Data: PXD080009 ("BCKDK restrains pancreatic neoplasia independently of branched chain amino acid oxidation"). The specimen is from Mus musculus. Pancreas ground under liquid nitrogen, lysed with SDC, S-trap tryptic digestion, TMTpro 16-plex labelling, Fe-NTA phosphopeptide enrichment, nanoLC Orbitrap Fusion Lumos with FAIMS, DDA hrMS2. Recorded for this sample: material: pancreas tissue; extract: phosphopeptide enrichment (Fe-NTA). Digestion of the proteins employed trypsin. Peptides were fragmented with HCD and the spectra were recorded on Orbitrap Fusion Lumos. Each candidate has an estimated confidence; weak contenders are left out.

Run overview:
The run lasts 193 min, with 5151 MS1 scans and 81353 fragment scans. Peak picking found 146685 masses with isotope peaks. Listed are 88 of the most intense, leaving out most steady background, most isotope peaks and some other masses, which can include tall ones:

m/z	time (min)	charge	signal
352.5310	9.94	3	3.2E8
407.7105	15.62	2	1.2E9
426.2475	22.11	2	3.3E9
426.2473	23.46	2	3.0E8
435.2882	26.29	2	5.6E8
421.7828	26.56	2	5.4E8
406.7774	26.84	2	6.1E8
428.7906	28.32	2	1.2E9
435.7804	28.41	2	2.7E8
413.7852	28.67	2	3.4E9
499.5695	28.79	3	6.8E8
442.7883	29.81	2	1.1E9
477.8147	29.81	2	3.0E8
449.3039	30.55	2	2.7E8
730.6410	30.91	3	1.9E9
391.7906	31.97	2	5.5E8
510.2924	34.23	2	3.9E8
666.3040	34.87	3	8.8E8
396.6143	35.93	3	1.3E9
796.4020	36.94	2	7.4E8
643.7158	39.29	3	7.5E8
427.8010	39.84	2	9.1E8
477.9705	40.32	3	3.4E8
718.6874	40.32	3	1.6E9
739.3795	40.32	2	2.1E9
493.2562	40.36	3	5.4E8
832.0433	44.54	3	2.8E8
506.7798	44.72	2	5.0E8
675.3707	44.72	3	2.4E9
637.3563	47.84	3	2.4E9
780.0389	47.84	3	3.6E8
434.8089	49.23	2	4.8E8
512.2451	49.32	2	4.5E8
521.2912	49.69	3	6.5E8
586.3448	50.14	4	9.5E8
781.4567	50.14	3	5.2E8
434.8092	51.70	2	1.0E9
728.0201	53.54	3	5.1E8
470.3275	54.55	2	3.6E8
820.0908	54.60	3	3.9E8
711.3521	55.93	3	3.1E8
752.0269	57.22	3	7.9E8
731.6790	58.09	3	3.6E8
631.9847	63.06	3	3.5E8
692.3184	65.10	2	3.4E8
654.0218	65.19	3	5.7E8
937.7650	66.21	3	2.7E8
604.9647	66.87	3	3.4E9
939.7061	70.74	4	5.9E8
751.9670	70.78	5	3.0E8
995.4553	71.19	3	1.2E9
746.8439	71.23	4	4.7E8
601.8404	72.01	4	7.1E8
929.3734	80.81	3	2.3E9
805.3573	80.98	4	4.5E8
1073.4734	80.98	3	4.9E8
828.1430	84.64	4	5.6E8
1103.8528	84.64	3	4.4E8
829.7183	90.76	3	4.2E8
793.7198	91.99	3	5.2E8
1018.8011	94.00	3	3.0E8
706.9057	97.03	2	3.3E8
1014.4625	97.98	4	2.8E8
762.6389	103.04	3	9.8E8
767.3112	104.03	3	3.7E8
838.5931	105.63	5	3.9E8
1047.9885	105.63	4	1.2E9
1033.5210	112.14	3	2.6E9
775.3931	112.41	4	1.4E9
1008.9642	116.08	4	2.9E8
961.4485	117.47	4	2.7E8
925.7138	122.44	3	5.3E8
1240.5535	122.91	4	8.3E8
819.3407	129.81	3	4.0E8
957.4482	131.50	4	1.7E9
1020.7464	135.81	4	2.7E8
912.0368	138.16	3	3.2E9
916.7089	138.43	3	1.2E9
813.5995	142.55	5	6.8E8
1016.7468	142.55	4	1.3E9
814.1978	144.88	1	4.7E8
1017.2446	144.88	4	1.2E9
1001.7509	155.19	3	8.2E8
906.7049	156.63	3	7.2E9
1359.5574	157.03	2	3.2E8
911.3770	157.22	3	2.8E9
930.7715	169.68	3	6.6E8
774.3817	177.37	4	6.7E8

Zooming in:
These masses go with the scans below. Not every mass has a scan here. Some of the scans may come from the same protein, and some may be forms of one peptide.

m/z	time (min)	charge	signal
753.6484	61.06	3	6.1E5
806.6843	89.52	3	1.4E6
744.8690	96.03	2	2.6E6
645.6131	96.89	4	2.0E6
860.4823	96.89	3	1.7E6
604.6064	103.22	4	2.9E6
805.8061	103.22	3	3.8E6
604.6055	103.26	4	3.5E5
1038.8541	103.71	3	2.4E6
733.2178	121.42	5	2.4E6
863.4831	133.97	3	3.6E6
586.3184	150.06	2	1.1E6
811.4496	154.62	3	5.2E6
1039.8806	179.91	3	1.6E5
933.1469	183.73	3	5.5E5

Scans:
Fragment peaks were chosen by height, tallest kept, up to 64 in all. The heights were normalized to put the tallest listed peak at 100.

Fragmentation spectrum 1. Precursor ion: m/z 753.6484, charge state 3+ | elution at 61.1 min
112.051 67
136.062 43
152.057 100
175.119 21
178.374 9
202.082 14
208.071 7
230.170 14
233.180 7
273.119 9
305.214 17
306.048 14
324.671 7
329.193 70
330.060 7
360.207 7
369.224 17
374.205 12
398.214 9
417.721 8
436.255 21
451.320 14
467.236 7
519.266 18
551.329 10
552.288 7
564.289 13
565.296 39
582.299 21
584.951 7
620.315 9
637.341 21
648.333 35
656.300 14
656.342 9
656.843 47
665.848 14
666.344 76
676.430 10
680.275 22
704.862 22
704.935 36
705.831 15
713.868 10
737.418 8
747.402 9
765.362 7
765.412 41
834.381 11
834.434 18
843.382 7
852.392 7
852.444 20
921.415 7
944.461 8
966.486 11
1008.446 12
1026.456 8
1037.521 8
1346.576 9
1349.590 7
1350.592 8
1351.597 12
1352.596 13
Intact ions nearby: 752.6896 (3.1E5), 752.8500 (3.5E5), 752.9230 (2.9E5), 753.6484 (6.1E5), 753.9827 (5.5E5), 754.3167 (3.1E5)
Peptide matches:
#1 (+304.21)-METVSNASSSS(+79.97)NPSS(+79.97)PGR: 0.30
#2 (+304.21)-METVSNASSS(+79.97)SNPSS(+79.97)PGR: 0.30
#3 (+304.21)-METVSNASS(+79.97)SSNPSS(+79.97)PGR: 0.25
#4 (+304.21)-METVSNAS(+79.97)SSSNPSS(+79.97)PGR: 0.15
Same sequence; the site is what is uncertain.
Fragment annotation for the first candidate: {"175.12": "y1", "273.12": "int(SNA)", "305.21": "whole tag", "329.19": "y3", "398.21": "y4-98", "436.26": "b1", "565.30": "b2", "582.30": "y6-98", "648.33": "b3-18", "666.34": "b3", "680.28": "y6", "737.42": "a4", "747.40": "b4-18", "765.41": "b4", "834.43": "b5-18", "852.44": "b5", "966.49": "b6", "1037.52": "b7"}

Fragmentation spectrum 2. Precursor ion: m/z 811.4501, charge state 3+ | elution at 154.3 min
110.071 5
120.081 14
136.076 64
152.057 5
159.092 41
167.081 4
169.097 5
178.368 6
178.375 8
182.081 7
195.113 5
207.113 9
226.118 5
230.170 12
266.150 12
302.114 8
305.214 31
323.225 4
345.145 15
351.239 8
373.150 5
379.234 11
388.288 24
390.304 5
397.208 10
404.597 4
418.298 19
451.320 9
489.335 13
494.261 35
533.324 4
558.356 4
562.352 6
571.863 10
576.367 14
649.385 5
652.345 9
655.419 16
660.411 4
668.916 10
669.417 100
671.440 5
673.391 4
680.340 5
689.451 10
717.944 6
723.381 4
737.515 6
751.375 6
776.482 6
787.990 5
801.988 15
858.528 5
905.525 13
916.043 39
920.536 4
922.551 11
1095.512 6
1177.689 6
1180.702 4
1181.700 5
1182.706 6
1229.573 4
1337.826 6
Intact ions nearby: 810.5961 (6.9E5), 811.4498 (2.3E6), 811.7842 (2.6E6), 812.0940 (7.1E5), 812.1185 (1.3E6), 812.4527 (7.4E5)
Peptide matches:
#1 (+304.21)-LASLSEK(+304.21)PPAIDWAYY: 0.99
Fragment annotation: {"136.08": "immonium Y", "159.09": "immonium W", "169.10": "int(PA)", "182.08": "y1", "195.11": "int(PP)", "266.15": "int(PPA)", "302.11": "int(DW)", "305.21": "whole tag", "345.15": "y2", "373.15": "int(DWA)", "379.23": "int(PPAI)", "390.30": "a1", "397.21": "int(PAID)", "418.30": "b1", "489.34": "b2", "494.26": "int(PPAID)", "558.36": "b3-18", "562.35": "int(EK(+304.21))", "576.37": "b3", "649.39": "int(SEK(+304.21))", "660.41": "b7-18^2", "669.42": "b7^2", "671.44": "b4-18", "680.34": "int(PPAIDW)", "689.45": "b4", "717.94": "b8^2", "776.48": "b5", "801.99": "b10^2", "858.53": "b11^2", "905.53": "b6", "916.04": "b12^2", "1095.51": "y9", "1337.83": "b7"}

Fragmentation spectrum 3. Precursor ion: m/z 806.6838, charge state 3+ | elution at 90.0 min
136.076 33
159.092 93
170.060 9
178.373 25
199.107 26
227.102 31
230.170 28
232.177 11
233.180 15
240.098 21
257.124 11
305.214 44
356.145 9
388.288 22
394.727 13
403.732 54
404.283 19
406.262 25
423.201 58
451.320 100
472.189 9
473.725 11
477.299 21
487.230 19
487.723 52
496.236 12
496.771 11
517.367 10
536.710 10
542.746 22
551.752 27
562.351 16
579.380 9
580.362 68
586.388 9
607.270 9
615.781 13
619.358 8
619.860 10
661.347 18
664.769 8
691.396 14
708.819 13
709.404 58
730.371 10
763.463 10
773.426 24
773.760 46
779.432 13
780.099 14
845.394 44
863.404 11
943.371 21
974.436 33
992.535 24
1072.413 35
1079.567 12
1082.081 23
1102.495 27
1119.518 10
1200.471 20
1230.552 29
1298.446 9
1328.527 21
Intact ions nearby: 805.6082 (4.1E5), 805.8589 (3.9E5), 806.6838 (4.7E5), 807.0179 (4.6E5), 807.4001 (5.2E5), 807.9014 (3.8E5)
Peptide matches:
#1 (+304.21)-TAS(+79.97)DS(+79.97)DEQQWPEEK(+304.21): 0.99
Fragment annotation: {"159.09": "immonium W", "199.11": "int(PE-28)", "227.10": "int(PE)", "257.12": "int(QQ)", "305.21": "whole tag", "356.15": "int(PEE)", "394.73": "y4-18^2", "403.73": "y4^2", "406.26": "b1", "451.32": "y1", "477.30": "b2", "496.77": "y5^2", "562.35": "y2-18", "580.36": "y2", "661.35": "b4-98", "691.40": "y3-18", "709.40": "y3", "943.37": "b6-98", "992.54": "y5", "1072.41": "b7-98", "1200.47": "b8-98", "1298.45": "b8", "1328.53": "b9-98"}

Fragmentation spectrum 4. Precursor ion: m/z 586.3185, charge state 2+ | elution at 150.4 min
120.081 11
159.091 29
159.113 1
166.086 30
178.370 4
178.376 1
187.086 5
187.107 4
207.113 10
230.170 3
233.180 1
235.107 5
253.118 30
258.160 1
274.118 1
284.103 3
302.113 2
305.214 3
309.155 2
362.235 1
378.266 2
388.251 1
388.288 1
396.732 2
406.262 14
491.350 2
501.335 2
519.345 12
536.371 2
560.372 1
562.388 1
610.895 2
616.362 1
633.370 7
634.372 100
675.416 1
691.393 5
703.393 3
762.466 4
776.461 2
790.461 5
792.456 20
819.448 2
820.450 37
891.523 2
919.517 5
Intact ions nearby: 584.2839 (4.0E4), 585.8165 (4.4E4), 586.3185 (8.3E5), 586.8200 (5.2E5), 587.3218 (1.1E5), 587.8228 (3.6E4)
Peptide matches:
#1 (+304.21)-TIDWVSF: 0.99
Fragment annotation: {"120.08": "immonium F", "159.09": "immonium W", "159.11": "int(VS-28)", "166.09": "y1", "187.11": "int(VS)", "235.11": "y2-18", "253.12": "y2", "274.12": "int(DW-28)", "302.11": "int(DW)", "305.21": "whole tag", "378.27": "a1", "406.26": "b1", "491.35": "a2", "501.34": "b2-18", "519.35": "b2", "616.36": "b3-18", "634.37": "b3", "792.46": "a4", "820.45": "b4", "891.52": "a5", "919.52": "b5"}

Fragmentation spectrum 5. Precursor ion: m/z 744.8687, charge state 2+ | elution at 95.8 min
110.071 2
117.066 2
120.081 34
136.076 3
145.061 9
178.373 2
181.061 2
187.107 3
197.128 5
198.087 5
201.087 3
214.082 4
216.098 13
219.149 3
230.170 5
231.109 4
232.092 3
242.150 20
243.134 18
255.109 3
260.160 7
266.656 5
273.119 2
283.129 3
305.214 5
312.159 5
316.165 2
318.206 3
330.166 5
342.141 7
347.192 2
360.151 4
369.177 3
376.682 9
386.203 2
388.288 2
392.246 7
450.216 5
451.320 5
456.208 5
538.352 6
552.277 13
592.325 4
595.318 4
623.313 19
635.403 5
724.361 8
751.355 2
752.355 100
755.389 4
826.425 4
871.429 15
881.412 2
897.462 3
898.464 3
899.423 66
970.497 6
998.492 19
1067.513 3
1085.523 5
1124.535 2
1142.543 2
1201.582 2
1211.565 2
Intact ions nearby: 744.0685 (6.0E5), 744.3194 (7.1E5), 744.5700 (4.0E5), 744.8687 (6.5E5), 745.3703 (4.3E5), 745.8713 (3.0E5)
Peptide matches:
#1 (+304.21)-SC(+57.02)AEFVSGSQL: 0.99
Fragment annotation: {"117.07": "int(SG-28)", "120.08": "immonium F", "145.06": "int(SG)", "187.11": "int(VS)", "198.09": "int(SQ-18)", "201.09": "int(AE)", "214.08": "int(SGS-18)", "216.10": "int(SQ)", "232.09": "int(SGS)", "242.15": "y2-18", "243.13": "y2-17", "255.11": "int(GSQ-18)", "260.16": "y2", "273.12": "int(GSQ)", "305.21": "whole tag", "330.17": "y3-17", "347.19": "y3", "360.15": "int(SGSQ)", "386.20": "y4-18", "392.25": "b1", "552.28": "b2", "595.32": "a3", "623.31": "b3", "724.36": "a4", "752.36": "b4", "871.43": "a5", "881.41": "b5-18", "899.42": "b5", "970.50": "a6", "998.49": "b6", "1067.51": "b7-18", "1085.52": "b7", "1124.54": "b8-18", "1142.54": "b8", "1211.57": "b9-18"}

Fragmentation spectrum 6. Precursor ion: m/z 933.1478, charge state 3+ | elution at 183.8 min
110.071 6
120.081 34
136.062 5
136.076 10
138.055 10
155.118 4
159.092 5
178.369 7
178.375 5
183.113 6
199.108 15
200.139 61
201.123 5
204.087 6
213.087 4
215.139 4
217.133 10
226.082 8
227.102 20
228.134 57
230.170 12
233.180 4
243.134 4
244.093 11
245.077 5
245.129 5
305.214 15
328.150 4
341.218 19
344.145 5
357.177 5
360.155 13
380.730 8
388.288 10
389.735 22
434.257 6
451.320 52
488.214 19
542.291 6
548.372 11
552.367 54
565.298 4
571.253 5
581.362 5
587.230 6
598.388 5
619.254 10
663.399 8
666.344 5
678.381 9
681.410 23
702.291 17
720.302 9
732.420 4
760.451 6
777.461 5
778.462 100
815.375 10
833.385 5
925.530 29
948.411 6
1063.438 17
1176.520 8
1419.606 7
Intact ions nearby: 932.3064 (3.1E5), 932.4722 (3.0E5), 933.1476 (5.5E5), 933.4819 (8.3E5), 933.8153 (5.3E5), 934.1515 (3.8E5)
Peptide matches:
#1 NIIPFDQMTIDDLNEIFPETK(+304.21): 0.90
Fragment annotation: {"120.08": "immonium F", "199.11": "int(PE-28)", "200.14": "a2", "215.14": "int(TI)", "217.13": "int(PF-28)", "227.10": "int(PE)", "228.13": "b2", "243.13": "int(EI)", "244.09": "int(DQ)", "245.13": "int(PF)", "305.21": "whole tag", "328.15": "int(PET)", "341.22": "b3", "344.15": "int(IDD)", "357.18": "int(LNE)", "360.16": "int(PFD)", "380.73": "y4-18^2", "389.74": "y4^2", "451.32": "y1", "488.21": "int(PFDQ)", "552.37": "y2", "619.25": "int(PFDQM)", "663.40": "y3-18", "681.41": "y3", "720.30": "int(PFDQMT)", "760.45": "y4-18", "778.46": "y4", "925.53": "y5"}

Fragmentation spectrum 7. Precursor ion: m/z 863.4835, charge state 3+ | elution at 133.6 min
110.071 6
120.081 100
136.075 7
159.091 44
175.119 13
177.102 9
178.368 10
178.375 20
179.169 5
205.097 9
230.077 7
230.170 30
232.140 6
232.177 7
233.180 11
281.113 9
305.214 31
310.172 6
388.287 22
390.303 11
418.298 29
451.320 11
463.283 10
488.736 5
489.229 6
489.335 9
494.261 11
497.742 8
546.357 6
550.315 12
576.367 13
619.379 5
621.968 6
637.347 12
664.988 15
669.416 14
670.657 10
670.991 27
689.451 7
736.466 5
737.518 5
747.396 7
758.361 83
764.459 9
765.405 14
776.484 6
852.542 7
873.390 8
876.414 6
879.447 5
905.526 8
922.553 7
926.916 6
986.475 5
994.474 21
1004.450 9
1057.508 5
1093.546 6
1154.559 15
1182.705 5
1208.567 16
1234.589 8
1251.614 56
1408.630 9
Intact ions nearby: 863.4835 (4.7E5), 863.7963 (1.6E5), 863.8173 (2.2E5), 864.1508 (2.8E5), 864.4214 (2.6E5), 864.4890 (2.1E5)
Against scan 2, the neutral mass is about 156.10 Da heavier. The peaks in common include scan 2's b1, b2, b3, b4, b5, b6 and b7^2. Moved by the same mass: scan 2's y9 to 1251.61 (y10 here).
Peptide matches:
#1 (+304.21)-LASLSEK(+304.21)PPAIDWAYYR: 0.99
Fragment annotation: {"136.08": "immonium Y", "159.09": "immonium W", "175.12": "y1", "305.21": "whole tag", "390.30": "a1", "418.30": "b1", "489.34": "b2", "494.26": "int(PPAID)", "576.37": "b3", "669.42": "b7^2", "689.45": "b4", "758.36": "y5", "776.48": "b5", "873.39": "y6", "905.53": "b6", "986.48": "y7", "1057.51": "y8", "1154.56": "y9", "1234.59": "y10-17", "1251.61": "y10"}

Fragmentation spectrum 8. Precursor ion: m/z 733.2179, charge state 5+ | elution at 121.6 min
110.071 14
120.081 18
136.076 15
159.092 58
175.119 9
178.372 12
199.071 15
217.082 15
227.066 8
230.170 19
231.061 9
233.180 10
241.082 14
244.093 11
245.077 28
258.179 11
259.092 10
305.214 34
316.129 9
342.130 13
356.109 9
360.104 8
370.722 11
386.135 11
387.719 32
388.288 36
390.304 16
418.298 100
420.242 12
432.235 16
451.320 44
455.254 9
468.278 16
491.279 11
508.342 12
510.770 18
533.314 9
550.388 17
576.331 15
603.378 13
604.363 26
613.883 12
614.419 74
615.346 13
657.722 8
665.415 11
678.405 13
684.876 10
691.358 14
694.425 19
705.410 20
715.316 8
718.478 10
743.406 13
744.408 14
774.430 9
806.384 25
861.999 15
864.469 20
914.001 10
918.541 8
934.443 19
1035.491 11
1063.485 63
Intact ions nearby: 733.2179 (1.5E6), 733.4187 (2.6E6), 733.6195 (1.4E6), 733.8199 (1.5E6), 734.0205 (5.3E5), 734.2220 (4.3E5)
Peptide matches:
#1 (+304.21)-IPVPEDK(+304.21)YTALVDQEEK(+304.21)EDVK(+304.21): 0.99
Fragment annotation: {"136.08": "immonium Y", "305.21": "whole tag", "342.13": "int(PED)", "390.30": "a1", "418.30": "b1", "451.32": "y1", "550.39": "y2", "613.88": "y5^2", "614.42": "b3", "665.42": "y3", "678.41": "y6^2", "694.43": "b7^2", "774.43": "int(PEDK(+304.21))", "862.00": "b10^2", "864.47": "y9^2", "914.00": "y10^2", "918.54": "b11^2"}

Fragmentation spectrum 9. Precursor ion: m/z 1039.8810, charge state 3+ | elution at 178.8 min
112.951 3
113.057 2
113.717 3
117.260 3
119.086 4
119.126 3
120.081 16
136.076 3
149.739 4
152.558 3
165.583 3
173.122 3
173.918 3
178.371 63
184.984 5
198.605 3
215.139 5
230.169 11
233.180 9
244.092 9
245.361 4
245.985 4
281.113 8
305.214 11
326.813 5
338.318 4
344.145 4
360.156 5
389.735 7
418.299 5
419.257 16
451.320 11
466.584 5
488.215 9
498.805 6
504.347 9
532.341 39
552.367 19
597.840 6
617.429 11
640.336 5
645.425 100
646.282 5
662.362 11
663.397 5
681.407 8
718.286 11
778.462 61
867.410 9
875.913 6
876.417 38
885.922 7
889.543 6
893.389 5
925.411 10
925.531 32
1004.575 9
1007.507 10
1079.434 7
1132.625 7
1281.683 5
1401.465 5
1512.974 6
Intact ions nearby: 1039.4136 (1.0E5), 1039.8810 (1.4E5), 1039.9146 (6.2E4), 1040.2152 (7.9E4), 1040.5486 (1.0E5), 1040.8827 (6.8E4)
Against scan 6, this peptide measures about 320.20 Da heavier. The peaks in common include that scan's y1, y2, y3, y4, y4^2 and y5.
Peptide matches:
#1 (+304.21)-NIIPFDQM(+15.99)TIDDLNEIFPETK(+304.21): 0.99
Fragment annotation: {"120.08": "immonium F", "215.14": "int(TI)", "244.09": "int(DQ)", "305.21": "whole tag", "344.15": "int(IDD)", "360.16": "int(PFD)", "389.74": "y4^2", "419.26": "b1", "451.32": "y1", "488.22": "int(PFDQ)", "504.35": "a2", "532.34": "b2", "552.37": "y2", "617.43": "a3", "645.43": "b3", "663.40": "y3-18", "681.41": "y3", "778.46": "y4", "889.54": "b5", "925.53": "y5", "1004.58": "b6", "1132.63": "b7"}

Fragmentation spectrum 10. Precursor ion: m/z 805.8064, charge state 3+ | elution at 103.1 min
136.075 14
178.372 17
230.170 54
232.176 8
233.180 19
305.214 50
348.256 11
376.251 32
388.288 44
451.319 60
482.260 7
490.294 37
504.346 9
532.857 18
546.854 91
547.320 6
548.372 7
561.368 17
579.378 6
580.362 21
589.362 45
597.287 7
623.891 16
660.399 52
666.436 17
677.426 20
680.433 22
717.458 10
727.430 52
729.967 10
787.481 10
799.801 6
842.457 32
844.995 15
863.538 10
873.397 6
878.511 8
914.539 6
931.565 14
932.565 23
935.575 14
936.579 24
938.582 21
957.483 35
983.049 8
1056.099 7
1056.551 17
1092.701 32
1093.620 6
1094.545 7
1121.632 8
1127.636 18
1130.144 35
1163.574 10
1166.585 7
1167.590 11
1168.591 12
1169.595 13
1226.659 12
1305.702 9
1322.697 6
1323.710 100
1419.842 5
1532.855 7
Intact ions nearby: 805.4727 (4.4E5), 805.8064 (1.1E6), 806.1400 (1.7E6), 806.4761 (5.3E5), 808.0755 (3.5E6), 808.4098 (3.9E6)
Peptide matches:
#1 (+304.21)-ANVAK(+304.21)PGLVDDFEK(+304.21): 0.99
Fragment annotation: {"305.21": "whole tag", "348.26": "a1", "376.25": "b1", "451.32": "y1", "482.26": "int(PGLVD)", "490.29": "b2", "504.35": "int(AK(+304.21))", "546.85": "b5^2", "561.37": "a3", "580.36": "y2", "589.36": "b3", "597.29": "int(PGLVDD)", "623.89": "b7^2", "660.40": "b4", "680.43": "b8^2", "717.46": "int(NVAK(+304.21))", "727.43": "y3", "729.97": "b9^2", "787.48": "b10^2", "799.80": "p-18^3", "842.46": "y4", "845.00": "b11^2", "878.51": "y10^2", "957.48": "y5", "983.05": "b13^2", "1056.55": "y6", "1092.70": "b5", "1226.66": "y8", "1305.70": "y9-18", "1323.71": "y9"}

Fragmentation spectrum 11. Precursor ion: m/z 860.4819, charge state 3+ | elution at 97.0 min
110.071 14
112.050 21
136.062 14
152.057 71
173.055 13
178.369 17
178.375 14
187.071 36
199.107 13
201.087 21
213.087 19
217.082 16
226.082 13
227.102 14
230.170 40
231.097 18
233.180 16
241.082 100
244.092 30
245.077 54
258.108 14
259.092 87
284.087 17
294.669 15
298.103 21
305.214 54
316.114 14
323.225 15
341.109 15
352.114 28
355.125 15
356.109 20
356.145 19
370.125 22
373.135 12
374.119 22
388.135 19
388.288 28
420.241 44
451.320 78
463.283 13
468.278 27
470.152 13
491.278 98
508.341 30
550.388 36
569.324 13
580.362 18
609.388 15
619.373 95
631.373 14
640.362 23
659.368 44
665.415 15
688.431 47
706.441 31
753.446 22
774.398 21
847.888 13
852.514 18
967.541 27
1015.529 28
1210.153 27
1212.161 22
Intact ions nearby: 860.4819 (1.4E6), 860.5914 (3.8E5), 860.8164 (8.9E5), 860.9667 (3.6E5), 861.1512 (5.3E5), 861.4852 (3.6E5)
Against scan 8, this peptide measures about 1082.63 Da lighter. Shared peaks include that scan's y1, y2 and y3.
Peptide matches:
#1 (+304.21)-YTALVDQEEK(+304.21)EDVK(+304.21): 0.99
Fragment annotation: {"305.21": "whole tag", "451.32": "y1", "468.28": "b1", "550.39": "y2", "569.32": "b2", "640.36": "b3", "665.42": "y3", "753.45": "b4", "852.51": "b5", "967.54": "b6", "1015.53": "b12^2"}

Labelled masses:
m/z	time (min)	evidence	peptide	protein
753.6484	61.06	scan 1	(+304.21)-METVSNASSSS(+79.97)NPSS(+79.97)PGR (site uncertain)	Pds5b
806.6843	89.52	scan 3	(+304.21)-TAS(+79.97)DS(+79.97)DEQQWPEEK(+304.21)	Pds5b
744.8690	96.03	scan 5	(+304.21)-SC(+57.02)AEFVSGSQL	Atp5pd
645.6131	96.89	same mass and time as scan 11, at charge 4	(+304.21)-YTALVDQEEK(+304.21)EDVK(+304.21)	Atp5pd
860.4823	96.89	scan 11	(+304.21)-YTALVDQEEK(+304.21)EDVK(+304.21)	Atp5pd
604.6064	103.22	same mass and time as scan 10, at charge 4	(+304.21)-ANVAK(+304.21)PGLVDDFEK(+304.21)	Atp5pd
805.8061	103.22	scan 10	(+304.21)-ANVAK(+304.21)PGLVDDFEK(+304.21)	Atp5pd
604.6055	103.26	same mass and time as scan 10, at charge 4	(+304.21)-ANVAK(+304.21)PGLVDDFEK(+304.21)	Atp5pd
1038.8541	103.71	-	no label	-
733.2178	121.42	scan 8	(+304.21)-IPVPEDK(+304.21)YTALVDQEEK(+304.21)EDVK(+304.21)	Atp5pd
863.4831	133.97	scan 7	(+304.21)-LASLSEK(+304.21)PPAIDWAYYR	Atp5pd
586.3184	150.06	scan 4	(+304.21)-TIDWVSF	Atp5pd
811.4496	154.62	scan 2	(+304.21)-LASLSEK(+304.21)PPAIDWAYY	Atp5pd
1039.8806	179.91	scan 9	(+304.21)-NIIPFDQM(+15.99)TIDDLNEIFPETK(+304.21)	Atp5pd
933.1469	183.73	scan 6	NIIPFDQMTIDDLNEIFPETK(+304.21)	Atp5pd

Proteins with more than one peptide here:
- Scans 1 and 3: 2 peptides of Sister chromatid cohesion protein PDS5 homolog B (Pds5b, Q4VA53). These scans cover residues 1152-1169 and 1253-1266 of its 1446 residues.
- Scans 2, 4, 5, 6, 7, 8, 9, 10 and 11: 8 peptides of ATP synthase peripheral stalk subunit d, mitochondrial (Atp5pd, Q9DCX2). These scans cover residues 10-16, 42-72, 79-110 and 124-144 of its 161 residues.